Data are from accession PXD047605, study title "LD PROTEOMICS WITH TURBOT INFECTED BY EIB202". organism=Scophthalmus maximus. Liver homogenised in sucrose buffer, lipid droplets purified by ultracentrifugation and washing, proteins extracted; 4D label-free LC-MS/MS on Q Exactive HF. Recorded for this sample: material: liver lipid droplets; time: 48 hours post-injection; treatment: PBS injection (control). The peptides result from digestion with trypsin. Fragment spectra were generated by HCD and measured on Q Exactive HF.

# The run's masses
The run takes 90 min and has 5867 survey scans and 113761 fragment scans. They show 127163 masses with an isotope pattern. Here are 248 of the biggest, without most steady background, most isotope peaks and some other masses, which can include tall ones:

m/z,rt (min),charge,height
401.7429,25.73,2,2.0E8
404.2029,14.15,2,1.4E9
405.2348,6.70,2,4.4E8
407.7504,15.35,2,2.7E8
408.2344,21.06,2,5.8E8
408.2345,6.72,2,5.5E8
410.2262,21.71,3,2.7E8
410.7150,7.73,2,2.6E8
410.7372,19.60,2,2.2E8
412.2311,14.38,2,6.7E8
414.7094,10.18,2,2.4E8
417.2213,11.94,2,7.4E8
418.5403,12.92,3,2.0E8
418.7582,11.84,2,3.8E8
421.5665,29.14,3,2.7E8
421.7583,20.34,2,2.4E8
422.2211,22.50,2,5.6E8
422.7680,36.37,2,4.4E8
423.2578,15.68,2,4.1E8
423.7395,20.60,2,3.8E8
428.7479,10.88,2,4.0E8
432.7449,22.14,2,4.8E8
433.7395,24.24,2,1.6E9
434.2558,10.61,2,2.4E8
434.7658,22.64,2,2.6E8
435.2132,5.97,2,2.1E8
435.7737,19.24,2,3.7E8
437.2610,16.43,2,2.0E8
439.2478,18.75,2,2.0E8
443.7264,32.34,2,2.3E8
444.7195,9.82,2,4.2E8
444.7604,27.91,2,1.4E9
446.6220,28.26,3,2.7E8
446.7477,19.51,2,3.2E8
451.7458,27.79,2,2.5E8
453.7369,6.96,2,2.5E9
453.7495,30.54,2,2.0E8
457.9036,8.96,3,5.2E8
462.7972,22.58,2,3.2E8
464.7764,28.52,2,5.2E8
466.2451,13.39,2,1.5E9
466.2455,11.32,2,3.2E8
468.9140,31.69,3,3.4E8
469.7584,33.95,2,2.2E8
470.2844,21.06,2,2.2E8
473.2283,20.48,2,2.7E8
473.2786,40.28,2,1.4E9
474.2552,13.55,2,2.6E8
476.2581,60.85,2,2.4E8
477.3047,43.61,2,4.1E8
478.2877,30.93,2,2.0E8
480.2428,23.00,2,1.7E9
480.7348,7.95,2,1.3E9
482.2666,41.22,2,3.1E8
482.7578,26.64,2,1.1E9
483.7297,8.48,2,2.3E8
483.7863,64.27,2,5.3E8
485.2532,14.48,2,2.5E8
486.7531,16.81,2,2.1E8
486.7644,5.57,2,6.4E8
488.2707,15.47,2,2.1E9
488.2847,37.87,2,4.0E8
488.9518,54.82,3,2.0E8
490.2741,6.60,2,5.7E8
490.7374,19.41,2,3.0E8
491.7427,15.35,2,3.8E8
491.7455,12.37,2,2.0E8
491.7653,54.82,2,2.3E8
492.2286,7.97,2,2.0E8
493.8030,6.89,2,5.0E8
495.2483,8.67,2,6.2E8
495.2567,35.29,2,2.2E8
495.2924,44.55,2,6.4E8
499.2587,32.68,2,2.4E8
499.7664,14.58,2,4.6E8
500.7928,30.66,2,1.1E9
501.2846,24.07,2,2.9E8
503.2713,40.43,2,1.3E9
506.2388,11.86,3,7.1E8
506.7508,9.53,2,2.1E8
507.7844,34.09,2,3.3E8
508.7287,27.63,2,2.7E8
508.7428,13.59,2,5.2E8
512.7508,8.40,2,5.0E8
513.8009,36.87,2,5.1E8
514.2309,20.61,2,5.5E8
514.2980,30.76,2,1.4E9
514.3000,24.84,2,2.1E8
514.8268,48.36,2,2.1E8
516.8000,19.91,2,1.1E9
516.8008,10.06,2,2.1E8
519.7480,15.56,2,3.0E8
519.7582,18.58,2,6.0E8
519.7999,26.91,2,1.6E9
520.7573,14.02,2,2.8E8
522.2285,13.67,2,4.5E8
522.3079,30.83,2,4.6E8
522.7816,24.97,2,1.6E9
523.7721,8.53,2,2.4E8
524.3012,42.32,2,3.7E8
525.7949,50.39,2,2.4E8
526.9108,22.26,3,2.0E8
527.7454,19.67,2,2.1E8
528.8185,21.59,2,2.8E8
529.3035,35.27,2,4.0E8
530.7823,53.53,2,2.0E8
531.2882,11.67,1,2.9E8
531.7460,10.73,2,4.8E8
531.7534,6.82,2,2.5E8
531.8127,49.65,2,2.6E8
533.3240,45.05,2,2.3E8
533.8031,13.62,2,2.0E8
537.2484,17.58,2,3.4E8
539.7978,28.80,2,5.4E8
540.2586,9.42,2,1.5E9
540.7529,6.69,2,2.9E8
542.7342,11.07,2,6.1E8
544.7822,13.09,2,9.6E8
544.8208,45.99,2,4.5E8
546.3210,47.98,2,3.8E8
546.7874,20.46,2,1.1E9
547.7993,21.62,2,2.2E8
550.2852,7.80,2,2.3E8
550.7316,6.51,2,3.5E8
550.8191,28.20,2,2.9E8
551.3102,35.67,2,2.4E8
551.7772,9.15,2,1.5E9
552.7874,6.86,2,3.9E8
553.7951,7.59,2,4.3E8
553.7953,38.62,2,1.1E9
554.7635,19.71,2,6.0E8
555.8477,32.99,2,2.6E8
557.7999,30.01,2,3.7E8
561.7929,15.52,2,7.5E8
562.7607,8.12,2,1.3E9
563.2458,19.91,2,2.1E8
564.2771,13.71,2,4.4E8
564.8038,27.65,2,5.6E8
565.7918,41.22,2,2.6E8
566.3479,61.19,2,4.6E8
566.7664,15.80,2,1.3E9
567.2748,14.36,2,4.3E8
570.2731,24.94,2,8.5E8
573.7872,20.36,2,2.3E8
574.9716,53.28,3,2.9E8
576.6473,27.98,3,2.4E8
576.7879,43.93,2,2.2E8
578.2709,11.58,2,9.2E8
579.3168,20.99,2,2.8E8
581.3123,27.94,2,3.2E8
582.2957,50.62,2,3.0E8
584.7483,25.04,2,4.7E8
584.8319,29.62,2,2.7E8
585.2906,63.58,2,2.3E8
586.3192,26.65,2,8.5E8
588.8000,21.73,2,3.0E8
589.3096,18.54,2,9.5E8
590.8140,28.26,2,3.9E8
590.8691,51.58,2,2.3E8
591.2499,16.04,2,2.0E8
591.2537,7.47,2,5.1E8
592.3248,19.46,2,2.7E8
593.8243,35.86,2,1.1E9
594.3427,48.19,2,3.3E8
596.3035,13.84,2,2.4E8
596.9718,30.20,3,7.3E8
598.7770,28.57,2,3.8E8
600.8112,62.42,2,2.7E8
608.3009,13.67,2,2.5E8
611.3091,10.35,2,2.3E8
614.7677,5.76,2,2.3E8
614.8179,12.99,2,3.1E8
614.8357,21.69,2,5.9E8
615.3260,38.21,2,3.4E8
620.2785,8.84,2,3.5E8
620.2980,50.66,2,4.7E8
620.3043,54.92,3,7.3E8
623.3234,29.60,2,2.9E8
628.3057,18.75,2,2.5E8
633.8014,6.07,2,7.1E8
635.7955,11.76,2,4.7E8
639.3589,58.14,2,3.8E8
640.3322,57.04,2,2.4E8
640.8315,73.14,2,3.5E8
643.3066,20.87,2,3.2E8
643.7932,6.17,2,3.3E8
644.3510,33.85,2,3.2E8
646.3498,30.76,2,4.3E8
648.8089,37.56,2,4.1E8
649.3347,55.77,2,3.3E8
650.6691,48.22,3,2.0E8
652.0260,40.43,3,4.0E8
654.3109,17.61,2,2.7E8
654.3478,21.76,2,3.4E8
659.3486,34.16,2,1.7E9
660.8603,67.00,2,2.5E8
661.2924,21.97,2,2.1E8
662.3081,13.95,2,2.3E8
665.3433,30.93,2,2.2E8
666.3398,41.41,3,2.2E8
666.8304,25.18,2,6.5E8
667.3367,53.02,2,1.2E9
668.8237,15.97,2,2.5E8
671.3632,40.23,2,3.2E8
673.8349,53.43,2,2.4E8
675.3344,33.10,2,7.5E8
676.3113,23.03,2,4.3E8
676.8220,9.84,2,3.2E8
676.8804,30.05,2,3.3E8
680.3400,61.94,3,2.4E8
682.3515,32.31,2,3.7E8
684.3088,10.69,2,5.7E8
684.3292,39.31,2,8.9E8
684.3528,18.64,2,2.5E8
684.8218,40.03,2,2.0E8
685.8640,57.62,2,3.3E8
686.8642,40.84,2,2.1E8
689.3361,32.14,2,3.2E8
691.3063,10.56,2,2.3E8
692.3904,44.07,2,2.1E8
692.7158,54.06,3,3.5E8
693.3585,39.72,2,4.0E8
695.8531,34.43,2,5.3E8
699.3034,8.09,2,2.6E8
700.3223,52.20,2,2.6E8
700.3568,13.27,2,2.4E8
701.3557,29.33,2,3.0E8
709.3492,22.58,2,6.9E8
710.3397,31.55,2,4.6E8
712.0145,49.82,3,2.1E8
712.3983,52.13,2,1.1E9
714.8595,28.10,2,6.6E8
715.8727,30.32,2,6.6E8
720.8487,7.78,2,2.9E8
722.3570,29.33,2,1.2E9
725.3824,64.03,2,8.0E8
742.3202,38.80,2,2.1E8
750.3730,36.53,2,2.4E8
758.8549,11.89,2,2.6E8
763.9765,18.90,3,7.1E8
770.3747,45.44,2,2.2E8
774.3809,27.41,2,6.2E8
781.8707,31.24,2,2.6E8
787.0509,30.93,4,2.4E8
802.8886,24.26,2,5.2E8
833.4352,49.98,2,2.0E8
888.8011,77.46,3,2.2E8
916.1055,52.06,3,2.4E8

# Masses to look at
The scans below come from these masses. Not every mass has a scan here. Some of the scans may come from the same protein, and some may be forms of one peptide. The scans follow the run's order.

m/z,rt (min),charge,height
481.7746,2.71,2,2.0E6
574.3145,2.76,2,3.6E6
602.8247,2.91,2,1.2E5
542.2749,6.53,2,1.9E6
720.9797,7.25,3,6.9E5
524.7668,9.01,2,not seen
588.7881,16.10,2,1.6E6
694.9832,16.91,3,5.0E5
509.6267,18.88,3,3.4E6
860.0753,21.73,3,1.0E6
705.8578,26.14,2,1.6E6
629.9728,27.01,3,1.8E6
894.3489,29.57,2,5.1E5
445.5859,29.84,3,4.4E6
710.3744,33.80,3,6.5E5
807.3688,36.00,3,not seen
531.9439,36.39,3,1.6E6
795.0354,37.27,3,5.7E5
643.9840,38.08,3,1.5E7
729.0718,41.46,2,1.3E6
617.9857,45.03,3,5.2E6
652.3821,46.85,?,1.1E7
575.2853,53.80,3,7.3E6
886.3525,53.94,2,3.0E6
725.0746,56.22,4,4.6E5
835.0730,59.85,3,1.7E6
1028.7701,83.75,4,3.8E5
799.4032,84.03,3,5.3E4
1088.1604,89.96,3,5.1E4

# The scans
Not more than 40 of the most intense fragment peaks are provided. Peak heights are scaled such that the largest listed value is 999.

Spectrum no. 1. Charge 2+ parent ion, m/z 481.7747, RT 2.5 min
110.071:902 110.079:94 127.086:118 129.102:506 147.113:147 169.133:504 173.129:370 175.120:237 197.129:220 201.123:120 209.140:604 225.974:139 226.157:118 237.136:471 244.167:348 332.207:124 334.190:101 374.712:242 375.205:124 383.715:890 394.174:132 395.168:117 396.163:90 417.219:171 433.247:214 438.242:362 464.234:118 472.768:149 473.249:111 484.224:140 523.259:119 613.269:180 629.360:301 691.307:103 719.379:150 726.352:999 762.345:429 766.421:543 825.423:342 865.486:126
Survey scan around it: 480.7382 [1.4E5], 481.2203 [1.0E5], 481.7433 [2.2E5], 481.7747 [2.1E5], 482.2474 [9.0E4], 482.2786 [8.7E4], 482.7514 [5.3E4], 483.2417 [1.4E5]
Best match: PVHEQKPK
Confidence: strong
Next best: none close
Peak identities: 110.071 is H immonium, 383.715 is y(6)++, 209.140 is int(VH-CO), 766.421 is y(6), 129.102 is y(1)-H2O, 169.133 is a(2), 237.136 is int(VH), 244.167 is y(2), 629.360 is y(5), 374.712 is y(6)-H2O++, 197.129 is b(2), 433.247 is y(7)++, 719.379 is b(6), 472.768 is parent-H2O++, 147.113 is y(1), 865.486 is y(7), 375.205 is y(6)-NH3++, 523.259 is int(HEQK), 226.157 is y(2)-H2O, 395.168 is int(HEQ), 334.190 is b(3)

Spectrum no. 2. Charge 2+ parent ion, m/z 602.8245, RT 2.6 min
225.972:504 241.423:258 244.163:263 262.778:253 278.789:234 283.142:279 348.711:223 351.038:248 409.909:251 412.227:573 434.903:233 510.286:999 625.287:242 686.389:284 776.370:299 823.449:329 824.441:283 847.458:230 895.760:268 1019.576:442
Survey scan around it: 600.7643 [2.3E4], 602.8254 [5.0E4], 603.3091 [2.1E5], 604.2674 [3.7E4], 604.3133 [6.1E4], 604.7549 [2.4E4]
Best match: ANPVHEQK(+57.02)PK
Confidence: moderate
Next best: none close
Peak identities: 510.286 is y(8)++, 412.227 is y(6)++, 1019.576 is y(8), 823.449 is y(6), 776.370 is b(7), 686.389 is y(5), 283.142 is b(3), 244.163 is y(2)

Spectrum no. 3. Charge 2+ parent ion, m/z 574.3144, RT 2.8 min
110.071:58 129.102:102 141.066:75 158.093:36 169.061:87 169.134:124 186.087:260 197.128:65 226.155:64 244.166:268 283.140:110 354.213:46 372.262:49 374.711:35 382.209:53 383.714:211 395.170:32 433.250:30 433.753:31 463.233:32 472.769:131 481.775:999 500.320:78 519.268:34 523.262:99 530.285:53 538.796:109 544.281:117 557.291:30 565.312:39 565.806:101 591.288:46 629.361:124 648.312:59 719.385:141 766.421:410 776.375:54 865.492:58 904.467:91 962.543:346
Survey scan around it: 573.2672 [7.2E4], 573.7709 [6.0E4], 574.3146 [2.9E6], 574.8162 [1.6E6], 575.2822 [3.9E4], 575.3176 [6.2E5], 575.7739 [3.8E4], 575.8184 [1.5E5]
Relative to scan 1, the neutral mass is about 185.08 Da heavier. Shared peaks include that scan's y(2), y(5), y(6), y(6)++, y(7) and y(7)++. Shifted by that mass: that scan's b(2) to 382.209 (b(4) here), b(3) to 519.268 (b(5) here), b(6) to 904.467 (b(8) here).
Best match: ANPVHEQKPK
Confidence: very strong
Next best: none close
Peak identities: 481.775 is y(8)++, 766.421 is y(6), 962.543 is y(8), 244.166 is y(2), 186.087 is b(2), 383.714 is y(6)++, 719.385 is int(PVHEQK), 472.769 is y(8)-H2O++, 629.361 is y(5), 169.134 is int(PV-CO), 283.140 is b(3), 538.796 is y(9)++, 129.102 is y(1)-H2O, 565.806 is parent-NH3++, 523.262 is int(HEQK), 904.467 is b(8), 169.061 is b(2)-NH3, 500.320 is y(4), 197.128 is int(PV), 226.155 is y(2)-H2O, 648.312 is b(6), 110.071 is H immonium, 865.492 is y(7), 776.375 is b(7), 382.209 is b(4), 530.285 is y(9)-NH3++, 372.262 is y(3), 354.213 is a(4), 591.288 is int(PVHEQ), 565.312 is parent-H2O++, 158.093 is a(2), 374.711 is y(6)-H2O++, 519.268 is b(5), 395.170 is int(HEQ), 463.233 is int(PVHE), 433.753 is y(7)++ isotope, 433.250 is y(7)++

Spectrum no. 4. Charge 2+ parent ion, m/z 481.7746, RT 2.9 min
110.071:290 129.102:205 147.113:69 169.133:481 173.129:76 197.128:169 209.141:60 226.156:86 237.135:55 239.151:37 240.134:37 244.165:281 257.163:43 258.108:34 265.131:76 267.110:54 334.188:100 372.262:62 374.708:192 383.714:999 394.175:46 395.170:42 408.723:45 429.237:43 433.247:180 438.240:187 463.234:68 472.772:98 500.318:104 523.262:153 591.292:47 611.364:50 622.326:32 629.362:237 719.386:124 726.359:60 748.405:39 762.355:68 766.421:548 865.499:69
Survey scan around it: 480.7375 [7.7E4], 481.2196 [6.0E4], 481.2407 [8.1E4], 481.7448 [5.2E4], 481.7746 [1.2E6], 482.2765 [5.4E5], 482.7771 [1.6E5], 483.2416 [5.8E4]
Same precursor as scan 1 and at about the same time. Recurring here: scan 1's b(6), y(1), y(2), y(5), y(6), y(6)++, y(7) and y(7)++.
Best match: PVHEQKPK
Confidence: very strong
Next best: none close
Peak identities: 383.714 is y(6)++, 766.421 is y(6), 169.133 is a(2), 110.071 is H immonium, 244.165 is y(2), 629.362 is y(5), 129.102 is y(1)-H2O, 374.708 is y(6)-H2O++, 433.247 is y(7)++, 197.128 is b(2), 523.262 is int(HEQK), 719.386 is b(6), 500.318 is y(4), 334.188 is b(3), 472.772 is parent-H2O++, 226.156 is y(2)-H2O, 865.499 is y(7), 147.113 is y(1), 463.234 is b(4), 372.262 is y(3), 209.141 is int(VH-CO), 237.135 is int(VH), 267.110 is int(HE), 591.292 is b(5), 408.723 is b(7)++, 257.163 is int(QK), 395.170 is int(HEQ), 748.405 is y(6)-H2O, 258.108 is int(EQ)

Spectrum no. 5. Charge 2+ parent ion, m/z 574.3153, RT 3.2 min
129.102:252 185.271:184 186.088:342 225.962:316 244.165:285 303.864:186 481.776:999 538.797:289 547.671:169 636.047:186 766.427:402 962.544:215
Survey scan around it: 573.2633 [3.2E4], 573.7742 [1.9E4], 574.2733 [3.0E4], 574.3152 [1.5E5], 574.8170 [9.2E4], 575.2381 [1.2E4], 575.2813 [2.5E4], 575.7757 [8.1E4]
The same precursor as scan 3 and at about the same time. Recurring here: scan 3's b(2), y(2), y(6), y(8), y(8)++ and y(9)++.
Best match: ANPVHEQKPK
Confidence: strong
Next best: none close
Peak identities: 481.776 is y(8)++, 766.427 is y(6), 186.088 is b(2), 538.797 is y(9)++, 244.165 is y(2), 129.102 is y(1)-H2O, 962.544 is y(8)

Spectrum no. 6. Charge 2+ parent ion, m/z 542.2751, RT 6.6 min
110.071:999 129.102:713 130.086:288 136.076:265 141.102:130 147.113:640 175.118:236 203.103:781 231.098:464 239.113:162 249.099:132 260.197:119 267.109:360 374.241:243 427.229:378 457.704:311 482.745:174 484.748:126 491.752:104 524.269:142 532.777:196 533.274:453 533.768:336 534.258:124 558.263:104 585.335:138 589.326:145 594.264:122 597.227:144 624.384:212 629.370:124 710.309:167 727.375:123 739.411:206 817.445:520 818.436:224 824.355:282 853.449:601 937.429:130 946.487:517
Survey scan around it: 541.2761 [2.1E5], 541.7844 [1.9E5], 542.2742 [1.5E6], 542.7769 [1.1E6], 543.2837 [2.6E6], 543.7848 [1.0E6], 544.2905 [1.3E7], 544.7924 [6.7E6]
Best match: TENDHINLK
Confidence: very strong
Next best: none close
Peak identities: 110.071 is H immonium, 203.103 is a(2), 129.102 is y(1)-H2O, 147.113 is y(1), 853.449 is y(7), 231.098 is b(2), 533.274 is parent-H2O++, 427.229 is y(7)++, 533.768 is parent-NH3++, 130.086 is y(1)-NH3, 824.355 is b(7), 374.241 is y(3), 624.384 is y(5), 739.411 is y(6), 482.745 is y(8)-H2O++, 710.309 is b(6), 597.227 is b(5), 937.429 is b(8), 260.197 is y(2), 491.752 is y(8)++

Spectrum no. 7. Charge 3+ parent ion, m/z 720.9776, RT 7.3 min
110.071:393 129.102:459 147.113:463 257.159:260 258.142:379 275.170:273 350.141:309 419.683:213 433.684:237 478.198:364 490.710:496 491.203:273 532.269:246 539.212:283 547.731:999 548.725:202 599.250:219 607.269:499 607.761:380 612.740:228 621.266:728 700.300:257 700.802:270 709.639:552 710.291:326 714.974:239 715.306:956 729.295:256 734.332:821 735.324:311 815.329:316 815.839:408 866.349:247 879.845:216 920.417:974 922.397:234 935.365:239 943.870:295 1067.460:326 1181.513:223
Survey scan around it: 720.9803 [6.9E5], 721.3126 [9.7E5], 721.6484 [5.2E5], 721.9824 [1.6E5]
Best match: (-17.03)-QTHQHNHNNFWSDQEQK
Confidence: very strong
Next best: none close
Peak identities: 547.731 is b(9)++, 920.417 is y(7), 715.306 is parent-NH3+++, 734.332 is y(6), 621.266 is b(10)++, 490.710 is b(8)++, 147.113 is y(1), 129.102 is y(1)-H2O, 110.071 is H immonium, 258.142 is y(2)-NH3, 478.198 is b(4), 1067.460 is y(8), 815.329 is b(13)++, 350.141 is b(3), 943.870 is b(15)++, 539.212 is b(9)-NH3++, 275.170 is y(2), 257.159 is y(2)-H2O, 729.295 is b(6), 866.349 is b(7), 532.269 is y(4), 935.365 is b(15)-NH3++, 714.974 is parent-H2O+++, 433.684 is b(7)++, 612.740 is b(10)-NH3++, 1181.513 is y(9)

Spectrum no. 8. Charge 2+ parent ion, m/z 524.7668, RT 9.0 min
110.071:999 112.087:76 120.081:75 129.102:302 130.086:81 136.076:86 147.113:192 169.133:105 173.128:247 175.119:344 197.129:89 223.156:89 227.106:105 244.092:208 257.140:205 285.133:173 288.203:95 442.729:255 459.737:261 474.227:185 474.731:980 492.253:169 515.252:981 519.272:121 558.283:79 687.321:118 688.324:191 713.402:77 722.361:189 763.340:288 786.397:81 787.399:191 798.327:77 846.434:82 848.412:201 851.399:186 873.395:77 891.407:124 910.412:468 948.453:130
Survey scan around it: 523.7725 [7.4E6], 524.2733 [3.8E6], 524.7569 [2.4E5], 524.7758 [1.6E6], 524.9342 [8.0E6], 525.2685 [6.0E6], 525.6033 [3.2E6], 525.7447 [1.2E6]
Best match: unidentified

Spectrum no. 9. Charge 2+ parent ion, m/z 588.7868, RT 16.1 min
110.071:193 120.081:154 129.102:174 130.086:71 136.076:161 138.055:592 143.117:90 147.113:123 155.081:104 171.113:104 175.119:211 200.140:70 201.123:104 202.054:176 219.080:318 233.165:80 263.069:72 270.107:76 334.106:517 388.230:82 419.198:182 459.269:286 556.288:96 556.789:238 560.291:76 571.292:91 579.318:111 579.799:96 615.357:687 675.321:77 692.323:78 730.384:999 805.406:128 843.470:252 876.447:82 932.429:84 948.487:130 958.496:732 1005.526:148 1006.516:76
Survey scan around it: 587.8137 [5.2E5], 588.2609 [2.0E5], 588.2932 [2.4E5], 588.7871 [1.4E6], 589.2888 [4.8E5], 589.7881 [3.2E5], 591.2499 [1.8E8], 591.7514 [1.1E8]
Best match: AM(+15.99)DIN(+0.98)GVAAAAR
Confidence: very strong
Next best: none close
Peak identities: 730.384 is y(8), 958.496 is y(10), 615.357 is y(7), 334.106 is b(3), 219.080 is b(2), 459.269 is y(5), 843.470 is y(9), 556.789 is parent-CH4SO++, 175.119 is y(1), 155.081 is b(2)-CH4SO, 171.113 is int(VA), 143.117 is int(VA-CO), 388.230 is y(4), 270.107 is b(3)-CH4SO, 263.069 is int(M(+15.99)D)

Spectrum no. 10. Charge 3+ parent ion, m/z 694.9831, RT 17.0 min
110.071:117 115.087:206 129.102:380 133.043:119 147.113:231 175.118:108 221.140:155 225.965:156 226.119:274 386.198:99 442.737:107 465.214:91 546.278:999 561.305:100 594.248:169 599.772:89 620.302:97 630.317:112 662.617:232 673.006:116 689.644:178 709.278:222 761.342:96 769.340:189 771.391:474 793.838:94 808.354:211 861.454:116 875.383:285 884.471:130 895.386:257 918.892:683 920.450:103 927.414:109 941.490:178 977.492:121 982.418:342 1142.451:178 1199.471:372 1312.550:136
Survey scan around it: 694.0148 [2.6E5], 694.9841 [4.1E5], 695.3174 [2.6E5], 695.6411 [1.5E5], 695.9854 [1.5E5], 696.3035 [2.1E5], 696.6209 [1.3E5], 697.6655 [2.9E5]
Best match: RNFQPQLGC(+57.02)SSVDEC(+57.02)ASK
Confidence: very strong
Next best: none close
Peak identities: 546.278 is b(4), 771.391 is b(6), 129.102 is y(1)-H2O, 1199.471 is y(11), 982.418 is y(9), 226.119 is int(QP), 895.386 is y(8), 147.113 is y(1), 709.278 is y(6), 808.354 is y(7), 769.340 is y(14)++, 1142.451 is y(10), 941.490 is b(8), 594.248 is y(5), 1312.550 is y(12), 884.471 is b(7), 133.043 is C(cam) immonium, 442.737 is b(7)++, 386.198 is b(6)++, 465.214 is y(4)

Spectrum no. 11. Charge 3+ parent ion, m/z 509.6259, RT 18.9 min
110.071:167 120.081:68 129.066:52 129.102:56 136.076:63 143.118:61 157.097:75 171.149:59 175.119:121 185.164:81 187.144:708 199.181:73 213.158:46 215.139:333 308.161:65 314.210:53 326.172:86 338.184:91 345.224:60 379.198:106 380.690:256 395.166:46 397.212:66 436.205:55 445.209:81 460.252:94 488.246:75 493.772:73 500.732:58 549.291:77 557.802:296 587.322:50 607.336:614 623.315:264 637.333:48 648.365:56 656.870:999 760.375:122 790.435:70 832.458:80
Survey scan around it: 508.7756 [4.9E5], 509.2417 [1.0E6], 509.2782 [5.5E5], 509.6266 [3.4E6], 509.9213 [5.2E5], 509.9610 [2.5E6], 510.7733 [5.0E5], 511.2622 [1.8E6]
Best match: TLVVQQTSLERPR
Confidence: strong
Next best: none close
Peak identities: 656.870 is y(11)++, 187.144 is a(2), 607.336 is y(10)++, 215.139 is b(2), 557.802 is y(9)++, 175.119 is y(1), 185.164 is int(LV-CO), 549.291 is y(9)-NH3++, 493.772 is y(8)++, 314.210 is b(3), 213.158 is int(LV)

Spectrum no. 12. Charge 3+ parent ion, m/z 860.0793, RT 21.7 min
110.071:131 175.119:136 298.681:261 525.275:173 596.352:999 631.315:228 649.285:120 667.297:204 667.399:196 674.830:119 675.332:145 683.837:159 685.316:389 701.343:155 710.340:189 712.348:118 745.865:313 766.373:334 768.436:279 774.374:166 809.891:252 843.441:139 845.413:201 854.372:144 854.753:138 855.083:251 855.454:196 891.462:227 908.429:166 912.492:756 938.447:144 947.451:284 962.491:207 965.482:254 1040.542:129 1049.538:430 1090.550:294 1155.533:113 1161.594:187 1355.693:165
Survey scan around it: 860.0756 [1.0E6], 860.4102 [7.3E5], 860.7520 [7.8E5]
Best match: EGPGTAATPGGTASGPGGDGAGSTAPPGGLR
Confidence: strong
Next best: none close
Peak identities: 596.352 is y(6), 912.492 is y(10), 685.316 is b(8), 947.451 is y(23)++, 768.436 is y(8), 298.681 is y(6)++, 667.297 is b(8)-H2O, 855.454 is y(9), 667.399 is y(7), 683.837 is y(16)++, 675.332 is y(16)-NH3++, 938.447 is y(23)-H2O++, 175.119 is y(1), 1040.542 is y(12), 674.830 is y(16)-H2O++, 712.348 is y(17)++, 1155.533 is b(14)

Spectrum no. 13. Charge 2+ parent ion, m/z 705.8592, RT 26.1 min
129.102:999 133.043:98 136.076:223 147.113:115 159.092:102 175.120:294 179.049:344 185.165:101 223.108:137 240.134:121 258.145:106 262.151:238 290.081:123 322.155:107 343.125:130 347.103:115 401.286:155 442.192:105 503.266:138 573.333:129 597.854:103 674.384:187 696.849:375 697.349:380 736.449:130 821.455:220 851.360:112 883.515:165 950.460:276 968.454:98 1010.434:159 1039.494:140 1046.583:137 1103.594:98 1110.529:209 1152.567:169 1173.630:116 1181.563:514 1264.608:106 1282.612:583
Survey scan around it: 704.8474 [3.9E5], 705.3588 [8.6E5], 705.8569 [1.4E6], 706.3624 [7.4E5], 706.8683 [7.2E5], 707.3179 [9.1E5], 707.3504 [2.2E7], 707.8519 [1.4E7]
Best match: KTAC(+57.02)EFTGDILR
Confidence: very strong
Next best: none close
Peak identities: 1282.612 is y(11), 1181.563 is y(10), 697.349 is parent-NH3++, 696.849 is parent-H2O++, 175.120 is y(1), 821.455 is y(7), 1110.529 is y(9), 674.384 is y(6), 1010.434 is b(9), 401.286 is y(3), 573.333 is y(5), 290.081 is int(C(+57.02)E), 1264.608 is y(11)-H2O, 133.043 is C(cam) immonium

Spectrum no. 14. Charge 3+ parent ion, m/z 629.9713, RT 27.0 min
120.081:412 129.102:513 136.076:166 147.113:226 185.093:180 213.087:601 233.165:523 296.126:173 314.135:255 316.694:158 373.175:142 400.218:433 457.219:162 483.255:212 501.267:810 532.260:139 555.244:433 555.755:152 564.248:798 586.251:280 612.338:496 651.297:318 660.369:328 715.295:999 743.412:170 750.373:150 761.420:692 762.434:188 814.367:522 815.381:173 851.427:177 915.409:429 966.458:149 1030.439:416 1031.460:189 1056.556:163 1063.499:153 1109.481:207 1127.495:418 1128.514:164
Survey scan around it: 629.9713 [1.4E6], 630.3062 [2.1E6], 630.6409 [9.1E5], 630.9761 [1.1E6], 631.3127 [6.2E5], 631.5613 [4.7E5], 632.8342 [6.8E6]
Best match: FIKN(+0.98)GVTPDTVEEM(+15.99)YK
Confidence: strong
Next best: none close
Peak identities: 715.295 is y(5), 564.248 is y(9)++, 761.420 is b(7), 213.087 is int(PD), 233.165 is a(2), 814.367 is y(6), 129.102 is y(1)-H2O, 400.218 is int(KN(+0.98)GV), 555.244 is y(9)-H2O++, 915.409 is y(7), 1127.495 is y(9), 1030.439 is y(8), 120.081 is F immonium, 660.369 is b(6), 651.297 is y(5)-CH4SO, 586.251 is y(4), 314.135 is int(TPD), 147.113 is y(1), 1109.481 is y(9)-H2O, 185.093 is int(PD-CO), 296.126 is int(TPD-H2O), 743.412 is b(7)-H2O, 136.076 is Y immonium, 457.219 is y(3), 1063.499 is y(9)-CH4SO

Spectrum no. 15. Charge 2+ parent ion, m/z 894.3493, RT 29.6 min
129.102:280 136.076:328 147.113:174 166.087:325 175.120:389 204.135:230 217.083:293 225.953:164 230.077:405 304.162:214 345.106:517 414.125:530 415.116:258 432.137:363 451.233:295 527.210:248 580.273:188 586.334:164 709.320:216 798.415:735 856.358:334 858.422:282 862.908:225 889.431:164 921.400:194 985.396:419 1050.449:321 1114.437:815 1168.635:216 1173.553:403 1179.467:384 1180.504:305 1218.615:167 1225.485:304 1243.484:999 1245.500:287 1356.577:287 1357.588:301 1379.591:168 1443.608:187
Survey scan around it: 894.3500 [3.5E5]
Best match: DNDSLEEEM(+15.99)EEFER
Confidence: very strong
Next best: none close
Peak identities: 1243.484 is y(9), 1114.437 is y(8), 414.125 is b(4)-H2O, 345.106 is b(3), 985.396 is y(7), 230.077 is b(2), 175.120 is y(1), 432.137 is b(4), 856.358 is y(6), 1050.449 is y(8)-CH4SO, 1225.485 is y(9)-H2O, 1357.588 is y(10) isotope, 451.233 is y(3), 1356.577 is y(10), 415.116 is b(4)-NH3, 527.210 is b(5)-H2O, 709.320 is y(5), 304.162 is y(2), 921.400 is y(7)-CH4SO, 580.273 is y(4), 1443.608 is y(11)

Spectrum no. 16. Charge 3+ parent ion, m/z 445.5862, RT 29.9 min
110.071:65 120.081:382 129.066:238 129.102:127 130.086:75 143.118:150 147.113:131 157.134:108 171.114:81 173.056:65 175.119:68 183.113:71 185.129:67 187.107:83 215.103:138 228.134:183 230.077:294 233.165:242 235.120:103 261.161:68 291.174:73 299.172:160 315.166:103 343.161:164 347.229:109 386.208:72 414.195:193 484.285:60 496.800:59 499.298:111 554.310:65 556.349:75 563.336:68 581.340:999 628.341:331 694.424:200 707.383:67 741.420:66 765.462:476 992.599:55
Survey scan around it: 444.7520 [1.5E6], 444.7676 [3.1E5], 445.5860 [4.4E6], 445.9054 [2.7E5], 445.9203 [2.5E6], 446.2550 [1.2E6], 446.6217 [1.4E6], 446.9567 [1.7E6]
Best match: GAVDGGLAIPHSIK
Confidence: very strong
Next best: none close
Peak identities: 581.340 is y(5), 765.462 is y(7), 230.077 is int(DGG), 129.066 is b(2), 694.424 is y(6), 228.134 is b(3), 343.161 is b(4), 299.172 is int(GGLA), 143.118 is int(AV-CO), 215.103 is int(VD), 147.113 is y(1), 129.102 is y(1)-H2O, 347.229 is y(3), 157.134 is int(LA-CO), 235.120 is int(PH), 315.166 is a(4), 187.107 is int(VD-CO), 171.114 is int(AV), 130.086 is y(1)-NH3, 291.174 is y(5)++, 563.336 is y(5)-H2O, 185.129 is int(LA), 110.071 is H immonium, 173.056 is int(DG), 554.310 is y(11)++, 484.285 is y(4), 496.800 is y(10)++

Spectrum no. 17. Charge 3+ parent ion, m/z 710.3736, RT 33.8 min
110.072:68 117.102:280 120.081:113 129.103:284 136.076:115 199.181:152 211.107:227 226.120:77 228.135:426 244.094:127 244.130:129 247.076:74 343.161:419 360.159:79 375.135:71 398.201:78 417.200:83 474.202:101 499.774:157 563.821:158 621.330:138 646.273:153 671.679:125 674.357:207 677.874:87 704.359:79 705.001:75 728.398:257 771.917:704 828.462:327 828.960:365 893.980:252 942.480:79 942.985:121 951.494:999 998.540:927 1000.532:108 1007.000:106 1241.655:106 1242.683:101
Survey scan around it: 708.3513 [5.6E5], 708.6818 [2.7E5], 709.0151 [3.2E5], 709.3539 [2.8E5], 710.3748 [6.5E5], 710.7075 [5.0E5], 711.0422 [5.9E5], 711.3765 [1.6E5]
Best match: VQDMLSTIDKPQVSNVQAR
Confidence: very strong
Next best: none close
Peak identities: 951.494 is y(17)++, 998.540 is y(9), 771.917 is y(14)++, 228.135 is b(2), 343.161 is b(3), 828.960 is y(15)++ isotope, 828.462 is y(15)++, 728.398 is y(13)++, 893.980 is y(16)++, 211.107 is b(2)-NH3, 674.357 is y(6), 563.821 is y(10)++, 499.774 is y(9)++, 621.330 is y(11)++, 244.130 is int(DK), 244.094 is int(QD), 942.985 is y(17)-NH3++, 1007.000 is y(18)-NH3++, 1241.655 is y(11), 474.202 is b(4), 677.874 is y(12)++, 417.200 is int(STID), 360.159 is int(DML), 942.480 is b(17)++, 226.120 is int(PQ), 247.076 is int(DM), 375.135 is int(QDM)

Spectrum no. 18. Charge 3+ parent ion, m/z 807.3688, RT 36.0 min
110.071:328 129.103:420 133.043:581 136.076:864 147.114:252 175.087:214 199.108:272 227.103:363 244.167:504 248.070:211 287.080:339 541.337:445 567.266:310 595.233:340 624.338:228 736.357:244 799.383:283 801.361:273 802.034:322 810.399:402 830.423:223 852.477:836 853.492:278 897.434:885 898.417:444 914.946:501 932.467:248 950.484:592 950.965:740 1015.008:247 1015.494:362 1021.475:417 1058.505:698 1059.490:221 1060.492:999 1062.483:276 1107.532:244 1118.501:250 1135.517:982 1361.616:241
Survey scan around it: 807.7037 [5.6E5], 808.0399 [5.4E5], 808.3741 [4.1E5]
Best match: GSC(+57.02)SEAGSFTTHC(+57.02)SVPDVPLSPK
Confidence: strong
Next best: none close
Peak identities: 852.477 is y(8), 1058.505 is y(20)++, 950.484 is y(18)++, 133.043 is C(cam) immonium, 244.167 is y(2), 914.946 is y(17)++, 541.337 is y(5), 129.103 is y(1)-H2O, 287.080 is b(3)-H2O, 110.071 is H immonium, 801.361 is parent-H2O+++, 147.114 is y(1), 1015.008 is y(19)++

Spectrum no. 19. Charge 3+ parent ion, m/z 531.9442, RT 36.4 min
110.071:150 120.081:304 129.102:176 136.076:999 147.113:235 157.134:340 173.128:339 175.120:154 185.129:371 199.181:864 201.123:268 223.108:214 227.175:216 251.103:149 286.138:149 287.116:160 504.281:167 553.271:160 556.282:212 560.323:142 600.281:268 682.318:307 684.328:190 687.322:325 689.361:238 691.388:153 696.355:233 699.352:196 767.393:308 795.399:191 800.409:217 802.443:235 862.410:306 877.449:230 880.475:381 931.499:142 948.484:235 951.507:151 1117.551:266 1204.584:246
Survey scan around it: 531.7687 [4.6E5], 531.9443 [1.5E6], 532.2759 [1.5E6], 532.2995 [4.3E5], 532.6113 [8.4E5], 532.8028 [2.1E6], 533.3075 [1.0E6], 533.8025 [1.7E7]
Best match: LIYSGEELEYHLK
Confidence: very strong
Next best: none close
Peak identities: 136.076 is Y immonium, 199.181 is a(2), 1117.551 is y(9), 1204.584 is y(10), 689.361 is y(5), 802.443 is y(6), 147.113 is y(1), 227.175 is b(2), 684.328 is y(11)++, 129.102 is y(1)-H2O, 110.071 is H immonium, 560.323 is y(4)

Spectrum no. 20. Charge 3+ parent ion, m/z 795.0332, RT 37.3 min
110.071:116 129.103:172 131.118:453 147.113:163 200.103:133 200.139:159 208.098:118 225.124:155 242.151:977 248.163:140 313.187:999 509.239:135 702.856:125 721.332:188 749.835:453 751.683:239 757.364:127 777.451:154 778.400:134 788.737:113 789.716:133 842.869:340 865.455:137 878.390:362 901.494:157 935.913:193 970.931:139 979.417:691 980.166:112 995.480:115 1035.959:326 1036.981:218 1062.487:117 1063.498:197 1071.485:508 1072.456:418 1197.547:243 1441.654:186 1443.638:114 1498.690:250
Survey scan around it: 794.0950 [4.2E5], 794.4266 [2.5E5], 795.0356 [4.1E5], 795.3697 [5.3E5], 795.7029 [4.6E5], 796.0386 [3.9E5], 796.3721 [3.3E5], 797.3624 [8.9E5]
Best match: IQAISDAGEGPFSDTHTFC(+57.02)TTK
Confidence: very strong
Next best: none close
Peak identities: 313.187 is b(3), 242.151 is b(2), 979.417 is y(18)++, 1071.485 is y(20)++, 749.835 is y(13)++, 878.390 is y(16)++, 842.869 is y(15)++, 1035.959 is y(19)++, 1498.690 is y(13), 935.913 is y(17)++, 721.332 is y(12)++, 1441.654 is y(12), 129.103 is y(1)-H2O, 147.113 is y(1), 225.124 is b(2)-NH3, 248.163 is y(2), 509.239 is y(4), 200.103 is int(QA), 757.364 is y(6), 1062.487 is y(20)-H2O++, 110.071 is H immonium, 995.480 is y(8)

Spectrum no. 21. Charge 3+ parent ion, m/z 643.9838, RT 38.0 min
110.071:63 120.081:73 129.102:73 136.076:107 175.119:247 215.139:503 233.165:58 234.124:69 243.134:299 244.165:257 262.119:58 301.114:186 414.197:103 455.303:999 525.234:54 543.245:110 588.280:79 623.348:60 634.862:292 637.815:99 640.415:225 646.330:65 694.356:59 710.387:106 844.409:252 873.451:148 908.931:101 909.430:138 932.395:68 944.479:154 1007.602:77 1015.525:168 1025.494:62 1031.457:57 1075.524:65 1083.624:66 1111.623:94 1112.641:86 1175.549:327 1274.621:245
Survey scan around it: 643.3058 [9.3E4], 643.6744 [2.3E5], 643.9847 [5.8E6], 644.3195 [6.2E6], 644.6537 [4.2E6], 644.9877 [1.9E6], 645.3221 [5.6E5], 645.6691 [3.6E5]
Best match: IEGDQIVC(+57.02)AAYSHELPK
Confidence: very strong
Next best: none close
Peak identities: 215.139 is a(2), 1175.549 is y(10), 243.134 is b(2), 244.165 is y(2), 844.409 is y(15)++, 1274.621 is y(11), 301.114 is int(GDQ), 1015.525 is y(9), 944.479 is y(8), 873.451 is y(7), 909.430 is y(16)++ isotope, 543.245 is b(5), 136.076 is Y immonium, 710.387 is y(6), 414.197 is int(GDQI), 908.931 is y(16)++, 637.815 is y(11)++, 588.280 is y(10)++, 129.102 is y(1)-H2O, 110.071 is H immonium, 623.348 is y(5), 694.356 is y(12)++, 525.234 is b(5)-H2O

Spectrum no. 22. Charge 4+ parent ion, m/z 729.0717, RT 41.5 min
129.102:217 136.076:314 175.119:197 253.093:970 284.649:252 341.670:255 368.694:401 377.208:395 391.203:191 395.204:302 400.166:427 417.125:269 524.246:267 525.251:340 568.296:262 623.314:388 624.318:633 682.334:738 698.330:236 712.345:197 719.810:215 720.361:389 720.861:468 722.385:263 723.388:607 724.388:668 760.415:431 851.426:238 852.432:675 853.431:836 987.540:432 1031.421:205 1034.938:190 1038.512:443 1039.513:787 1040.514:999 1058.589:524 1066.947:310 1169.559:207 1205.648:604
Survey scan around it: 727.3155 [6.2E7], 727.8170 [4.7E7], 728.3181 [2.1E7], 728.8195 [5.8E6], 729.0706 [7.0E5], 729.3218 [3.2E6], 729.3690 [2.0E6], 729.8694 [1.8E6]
Best match: HILGM(+15.99)NVADYMSYLM(+31.99)EEDEDAYKK
Confidence: very weak
Next best: HILGM(+15.99)NVADYM(+31.99)SYLMEEDEDAYKK (very weak)
Peak identities (first sequence): 682.334 is b(6), 852.432 is b(8), 136.076 is Y immonium, 1066.947 is y(17)++, 568.296 is b(5), 341.670 is b(6)++, 284.649 is b(5)++, 129.102 is y(1)-H2O, 1031.421 is y(16)++, 391.203 is b(7)++

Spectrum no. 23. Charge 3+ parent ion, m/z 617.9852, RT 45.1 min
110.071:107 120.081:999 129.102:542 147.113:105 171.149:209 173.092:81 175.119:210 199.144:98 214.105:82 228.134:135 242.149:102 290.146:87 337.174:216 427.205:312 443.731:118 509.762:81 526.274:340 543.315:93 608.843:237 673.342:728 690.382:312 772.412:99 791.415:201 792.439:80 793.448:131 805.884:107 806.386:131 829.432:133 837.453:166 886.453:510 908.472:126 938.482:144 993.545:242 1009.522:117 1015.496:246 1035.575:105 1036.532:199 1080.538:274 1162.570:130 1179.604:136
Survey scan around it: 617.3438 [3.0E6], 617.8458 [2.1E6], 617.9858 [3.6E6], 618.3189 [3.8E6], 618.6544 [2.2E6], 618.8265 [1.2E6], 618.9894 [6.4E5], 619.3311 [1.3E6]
Best match: KLTAEFFEGGVFVHDR
Confidence: very strong
Next best: none close
Peak identities: 120.081 is F immonium, 673.342 is y(5), 886.453 is y(8), 526.274 is y(4), 690.382 is b(6), 427.205 is y(3), 1080.538 is b(10), 1015.496 is y(9), 337.174 is y(5)++, 175.119 is y(1), 837.453 is b(7), 1179.604 is b(11), 829.432 is y(7), 806.386 is y(14)++ isotope, 1162.570 is y(10), 443.731 is y(8)++, 110.071 is H immonium, 805.884 is y(14)++, 772.412 is y(6), 543.315 is b(5), 290.146 is y(2), 214.105 is y(3)++, 173.092 is int(TA)

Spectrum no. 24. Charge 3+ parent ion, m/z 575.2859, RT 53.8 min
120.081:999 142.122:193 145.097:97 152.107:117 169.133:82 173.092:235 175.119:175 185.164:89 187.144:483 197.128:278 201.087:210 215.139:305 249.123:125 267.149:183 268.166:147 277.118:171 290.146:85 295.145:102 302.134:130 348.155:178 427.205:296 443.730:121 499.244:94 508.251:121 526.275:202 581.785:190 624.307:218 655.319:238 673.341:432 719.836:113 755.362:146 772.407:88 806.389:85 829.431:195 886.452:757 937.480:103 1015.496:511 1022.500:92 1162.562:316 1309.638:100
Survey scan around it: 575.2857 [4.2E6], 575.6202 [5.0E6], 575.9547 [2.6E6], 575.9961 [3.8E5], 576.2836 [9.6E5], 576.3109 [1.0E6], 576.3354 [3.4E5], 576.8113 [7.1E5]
Relative to scan 23, the neutral mass is about 128.10 Da lighter. Recurring here: scan 23's y(4), y(5), y(6), y(7), y(8), y(8)++, y(9) and y(10).
Best match: LTAEFFEGGVFVHDR
Confidence: very strong
Next best: none close
Peak identities: 120.081 is F immonium, 886.452 is y(8), 1015.496 is y(9), 187.144 is a(2), 673.341 is y(5), 1162.562 is y(10), 215.139 is b(2), 427.205 is y(3), 197.128 is b(2)-H2O, 655.319 is y(11)++, 173.092 is int(TA), 201.087 is int(AE), 526.275 is y(4), 829.431 is y(7), 581.785 is y(10)++, 267.149 is int(FF-CO), 348.155 is int(AEF), 175.119 is y(1), 277.118 is int(EF), 268.166 is b(3)-H2O, 755.362 is y(13)++, 302.134 is int(TAE), 249.123 is int(EF-CO), 443.730 is y(8)++, 508.251 is y(9)++, 719.836 is y(12)++, 295.145 is int(FF), 1309.638 is y(11), 145.097 is int(TA-CO), 499.244 is y(9)-H2O++, 772.407 is y(6), 290.146 is y(2)

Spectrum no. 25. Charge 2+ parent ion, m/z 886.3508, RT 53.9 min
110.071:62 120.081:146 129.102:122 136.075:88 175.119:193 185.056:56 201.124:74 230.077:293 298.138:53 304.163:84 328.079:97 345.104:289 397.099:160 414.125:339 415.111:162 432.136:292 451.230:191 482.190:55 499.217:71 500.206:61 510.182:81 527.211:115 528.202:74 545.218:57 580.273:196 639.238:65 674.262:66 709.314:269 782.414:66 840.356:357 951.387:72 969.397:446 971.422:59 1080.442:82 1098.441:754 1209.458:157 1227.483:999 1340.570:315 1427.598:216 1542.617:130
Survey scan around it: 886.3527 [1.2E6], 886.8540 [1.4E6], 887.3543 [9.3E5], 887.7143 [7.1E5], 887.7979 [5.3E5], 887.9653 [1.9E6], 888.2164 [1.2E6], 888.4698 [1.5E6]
Against scan 15, the neutral mass is about 16.00 Da lighter. The peaks in common include that scan's b(2), b(3), b(4), y(1), y(2), y(3), y(4) and y(5). Shifted by that mass: that scan's y(6) to 840.356, y(7) to 969.397, y(8) to 1098.441, y(9) to 1227.483, y(10) to 1340.570.
Best match: DNDSLEEEMEEFER
Confidence: very strong
Next best: none close
Peak identities: 1227.483 is y(9), 1098.441 is y(8), 969.397 is y(7), 840.356 is y(6), 414.125 is b(4)-H2O, 1340.570 is y(10), 230.077 is b(2), 432.136 is b(4), 345.104 is b(3), 709.314 is y(5), 1427.598 is y(11), 580.273 is y(4), 175.119 is y(1), 451.230 is y(3), 415.111 is b(4)-NH3, 120.081 is F immonium, 1542.617 is y(12), 527.211 is b(5)-H2O, 328.079 is b(3)-NH3, 304.163 is y(2), 201.124 is int(SL), 951.387 is y(7)-H2O, 674.262 is b(6), 545.218 is b(5)

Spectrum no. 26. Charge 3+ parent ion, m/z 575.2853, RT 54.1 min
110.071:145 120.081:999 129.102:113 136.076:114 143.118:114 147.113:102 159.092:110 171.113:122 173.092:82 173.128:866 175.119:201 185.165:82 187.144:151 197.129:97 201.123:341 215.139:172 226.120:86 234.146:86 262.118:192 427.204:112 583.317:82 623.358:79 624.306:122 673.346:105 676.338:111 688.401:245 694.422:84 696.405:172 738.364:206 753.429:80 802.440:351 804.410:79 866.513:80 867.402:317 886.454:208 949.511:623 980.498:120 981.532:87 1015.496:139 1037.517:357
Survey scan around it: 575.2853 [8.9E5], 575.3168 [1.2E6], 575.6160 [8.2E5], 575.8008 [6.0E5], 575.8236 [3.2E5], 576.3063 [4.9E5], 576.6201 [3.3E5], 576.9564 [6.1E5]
The same precursor as scan 24 and at about the same time. Recurring here: scan 24's b(2), y(1), y(3), y(5), y(8) and y(9).
Best match: LTAEFFEGGVFVHDR
Confidence: strong
Next best: none close
Peak identities: 120.081 is F immonium, 886.454 is y(8), 175.119 is y(1), 215.139 is b(2), 187.144 is a(2), 110.071 is H immonium, 1015.496 is y(9), 427.204 is y(3), 673.346 is y(5), 197.129 is b(2)-H2O

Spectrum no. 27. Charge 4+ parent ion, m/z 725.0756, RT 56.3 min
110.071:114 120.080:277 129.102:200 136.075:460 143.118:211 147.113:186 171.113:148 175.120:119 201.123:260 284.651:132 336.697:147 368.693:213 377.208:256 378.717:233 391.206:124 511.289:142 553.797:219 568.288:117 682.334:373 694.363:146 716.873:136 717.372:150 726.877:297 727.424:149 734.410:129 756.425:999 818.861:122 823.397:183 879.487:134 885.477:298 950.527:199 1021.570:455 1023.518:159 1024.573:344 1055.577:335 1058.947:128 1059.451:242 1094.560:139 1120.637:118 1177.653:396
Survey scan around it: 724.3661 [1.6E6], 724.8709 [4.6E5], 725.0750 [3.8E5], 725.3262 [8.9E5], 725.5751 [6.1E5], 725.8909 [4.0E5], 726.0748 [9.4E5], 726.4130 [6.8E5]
Best match: HILGM(+15.99)NVADYMSYLM(+15.99)EEDEDAYKK
Confidence: weak
Next best: none close
Peak identities: 136.075 is Y immonium, 682.334 is b(6), 1059.451 is y(17)++ isotope, 129.102 is y(1)-H2O, 147.113 is y(1), 284.651 is b(5)++, 1058.947 is y(17)++, 391.206 is b(7)++, 818.861 is y(13)++, 568.288 is b(5), 110.071 is H immonium

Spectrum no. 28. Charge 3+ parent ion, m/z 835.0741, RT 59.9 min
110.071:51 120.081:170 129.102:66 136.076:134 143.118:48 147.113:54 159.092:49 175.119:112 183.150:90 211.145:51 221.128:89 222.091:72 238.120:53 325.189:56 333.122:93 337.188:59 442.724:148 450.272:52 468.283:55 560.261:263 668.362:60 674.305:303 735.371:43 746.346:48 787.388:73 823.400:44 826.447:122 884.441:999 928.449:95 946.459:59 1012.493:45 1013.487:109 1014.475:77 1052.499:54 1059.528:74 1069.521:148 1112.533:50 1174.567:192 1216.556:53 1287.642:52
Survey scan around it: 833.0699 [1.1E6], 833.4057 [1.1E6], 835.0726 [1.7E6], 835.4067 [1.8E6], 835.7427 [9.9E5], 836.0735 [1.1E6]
Best match: GPTVLAEDYLDIM(+15.99)GQPINPQC(+57.02)R
Confidence: very strong
Next best: none close
Peak identities: 884.441 is y(7), 674.305 is y(5), 560.261 is y(4), 1174.567 is b(11), 442.724 is y(7)++, 1069.521 is y(9), 136.076 is Y immonium, 175.119 is y(1), 928.449 is b(9)-H2O, 333.122 is int(M(+15.99)GQ), 183.150 is int(PI-CO), 1059.528 is b(10), 787.388 is y(6), 668.362 is b(7), 946.459 is b(9), 337.188 is b(4)-H2O, 325.189 is int(PIN), 468.283 is b(5), 1052.499 is y(9)-NH3, 238.120 is b(3)-H2O, 1216.556 is y(10), 1287.642 is b(12), 450.272 is b(5)-H2O, 211.145 is int(PI), 1012.493 is y(8)

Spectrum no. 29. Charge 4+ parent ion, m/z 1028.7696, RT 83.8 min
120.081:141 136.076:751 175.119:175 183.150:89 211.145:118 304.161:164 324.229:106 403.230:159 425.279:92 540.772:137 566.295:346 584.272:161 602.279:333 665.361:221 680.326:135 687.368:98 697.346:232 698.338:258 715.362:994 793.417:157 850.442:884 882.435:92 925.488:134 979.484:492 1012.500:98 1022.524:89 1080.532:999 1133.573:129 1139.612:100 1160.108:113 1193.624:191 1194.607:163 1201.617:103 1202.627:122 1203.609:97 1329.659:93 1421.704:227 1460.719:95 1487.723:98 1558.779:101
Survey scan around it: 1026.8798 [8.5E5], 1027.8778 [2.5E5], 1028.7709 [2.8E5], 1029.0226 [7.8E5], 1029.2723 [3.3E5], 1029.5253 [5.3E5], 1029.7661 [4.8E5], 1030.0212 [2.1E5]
Best match: N(+0.98)GSITQIPILTMPNDDITHPIPDLTGYITEGQVYVER
Confidence: strong
Next best: none close
Peak identities: 1080.532 is y(9), 715.362 is b(7), 850.442 is y(7), 136.076 is Y immonium, 979.484 is y(8), 566.295 is y(4), 602.279 is b(6), 698.338 is b(7)-NH3, 697.346 is b(7)-H2O, 1421.704 is y(25)++, 665.361 is y(5), 1193.624 is y(10), 175.119 is y(1), 304.161 is y(2), 584.272 is b(6)-H2O, 403.230 is y(3), 793.417 is y(6), 540.772 is y(9)++, 211.145 is int(IP), 324.229 is int(IPI), 1558.779 is b(29)-NH3++, 687.368 is a(7), 425.279 is int(PILT), 183.150 is int(IP-CO)

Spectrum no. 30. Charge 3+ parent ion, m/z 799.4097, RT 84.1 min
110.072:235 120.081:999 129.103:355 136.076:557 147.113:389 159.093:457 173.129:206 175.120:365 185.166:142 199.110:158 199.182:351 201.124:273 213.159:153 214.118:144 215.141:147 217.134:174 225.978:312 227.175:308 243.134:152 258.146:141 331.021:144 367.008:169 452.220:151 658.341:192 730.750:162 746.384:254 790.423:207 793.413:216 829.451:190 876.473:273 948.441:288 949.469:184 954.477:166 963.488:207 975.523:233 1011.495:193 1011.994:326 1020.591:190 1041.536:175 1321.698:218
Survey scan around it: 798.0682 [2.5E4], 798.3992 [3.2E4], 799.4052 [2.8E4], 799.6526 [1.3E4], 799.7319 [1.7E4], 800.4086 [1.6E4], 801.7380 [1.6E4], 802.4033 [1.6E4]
Best match: unidentified

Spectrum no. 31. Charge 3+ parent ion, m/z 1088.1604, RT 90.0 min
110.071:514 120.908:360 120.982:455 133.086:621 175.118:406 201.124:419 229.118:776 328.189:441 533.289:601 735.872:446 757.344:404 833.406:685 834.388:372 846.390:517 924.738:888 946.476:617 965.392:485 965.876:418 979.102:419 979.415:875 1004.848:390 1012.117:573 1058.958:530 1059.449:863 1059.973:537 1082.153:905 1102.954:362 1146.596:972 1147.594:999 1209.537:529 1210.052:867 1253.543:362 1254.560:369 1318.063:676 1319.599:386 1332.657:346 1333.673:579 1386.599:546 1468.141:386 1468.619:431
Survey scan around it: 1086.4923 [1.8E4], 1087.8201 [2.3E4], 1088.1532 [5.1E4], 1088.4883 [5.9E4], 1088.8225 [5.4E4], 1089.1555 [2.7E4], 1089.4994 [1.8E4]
Best match: no reliable match

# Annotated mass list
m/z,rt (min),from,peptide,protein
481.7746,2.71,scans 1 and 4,PVHEQKPK,Large ribosomal subunit protein uL18 (A0A6A4TLZ3)
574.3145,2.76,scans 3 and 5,ANPVHEQKPK,Large ribosomal subunit protein uL18 (A0A6A4TLZ3)
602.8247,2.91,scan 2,ANPVHEQK(+57.02)PK (uncertain),"Large ribosomal subunit protein uL18 (A0A6A4TLZ3), if the peptide is right"
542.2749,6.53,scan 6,TENDHINLK,a variant or close relative of ADP-ribosylation factor-binding protein GGA3-like (A0A6A4SQU0)
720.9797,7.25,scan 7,(-17.03)-QTHQHNHNNFWSDQEQK,pbxip1a
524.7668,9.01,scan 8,unlabelled,-
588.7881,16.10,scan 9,AM(+15.99)DIN(+0.98)GVAAAAR,atp6v1ba
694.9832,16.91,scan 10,RNFQPQLGC(+57.02)SSVDEC(+57.02)ASK,pbxip1a
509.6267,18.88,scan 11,TLVVQQTSLERPR,SLC6A4
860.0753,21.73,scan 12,EGPGTAATPGGTASGPGGDGAGSTAPPGGLR,SLC6A4
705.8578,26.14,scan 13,KTAC(+57.02)EFTGDILR,atp6v1ba
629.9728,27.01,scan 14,FIKN(+0.98)GVTPDTVEEM(+15.99)YK,Large ribosomal subunit protein uL18 (A0A6A4TLZ3)
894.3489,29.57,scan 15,DNDSLEEEM(+15.99)EEFER,pbxip1a
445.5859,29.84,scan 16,GAVDGGLAIPHSIK,Large ribosomal subunit protein uL18 (A0A6A4TLZ3)
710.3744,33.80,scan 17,VQDMLSTIDKPQVSNVQAR,Fibronectin type-III domain-containing protein (A0A6A4TFU8)
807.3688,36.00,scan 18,GSC(+57.02)SEAGSFTTHC(+57.02)SVPDVPLSPK,Fibronectin type-III domain-containing protein (A0A6A4TFU8)
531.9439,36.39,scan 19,LIYSGEELEYHLK,Fibronectin type-III domain-containing protein (A0A6A4TFU8)
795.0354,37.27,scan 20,IQAISDAGEGPFSDTHTFC(+57.02)TTK,Fibronectin type-III domain-containing protein (A0A6A4TFU8)
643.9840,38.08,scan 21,IEGDQIVC(+57.02)AAYSHELPK,Large ribosomal subunit protein uL18 (A0A6A4TLZ3)
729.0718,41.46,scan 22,HILGM(+15.99)NVADYMSYLM(+31.99)EEDEDAYKK (only a guess),"Large ribosomal subunit protein uL18 (A0A6A4TLZ3), if the peptide is right"
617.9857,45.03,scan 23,KLTAEFFEGGVFVHDR,pbxip1a
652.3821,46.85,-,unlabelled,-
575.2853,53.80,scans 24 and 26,LTAEFFEGGVFVHDR,pbxip1a
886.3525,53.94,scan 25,DNDSLEEEMEEFER,pbxip1a
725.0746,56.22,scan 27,HILGM(+15.99)NVADYMSYLM(+15.99)EEDEDAYKK (uncertain),"Large ribosomal subunit protein uL18 (A0A6A4TLZ3), if the peptide is right"
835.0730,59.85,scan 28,GPTVLAEDYLDIM(+15.99)GQPINPQC(+57.02)R,atp6v1ba
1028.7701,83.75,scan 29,N(+0.98)GSITQIPILTMPNDDITHPIPDLTGYITEGQVYVER,atp6v1ba
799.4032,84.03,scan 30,unlabelled,-
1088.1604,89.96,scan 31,unlabelled,-

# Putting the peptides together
- Scans 1, 3, 4, 5, 14, 16 and 21: 5 peptides of Large ribosomal subunit protein uL18 (F2P81_000786, A0A6A4TLZ3). These scans cover residues 140-156, 236-249, 297-312 and 320-329 of its 369 residues. Scans 2, 22 and 27 may belong here too.
- Scans 7, 10, 15, 23, 24, 25 and 26: 5 peptides of Pre-B-cell leukemia transcription factor-interacting protein 1-like (pbxip1a, A0A8D2ZNY3). These scans cover residues 702-718, 721-738, 773-788 and 816-829 of its 839 residues.
- Scans 9, 13, 28 and 29: 4 peptides of Vacuolar proton pump subunit B (atp6v1ba, A0A2U9CFJ5). These scans cover residues 9-20, 100-111, 133-154 and 336-372 of its 503 residues.
- Scans 11 and 12: 2 peptides of Transporter (SLC6A4, A0A8D2ZEW8). These scans cover residues 60-103 of its 658 residues.
- Scans 17, 18, 19 and 20: 4 peptides of Fibronectin type-III domain-containing protein (F2P81_003223, A0A6A4TFU8). These scans cover residues 244-262, 303-315, 336-358 and 1003-1024 of its 1260 residues.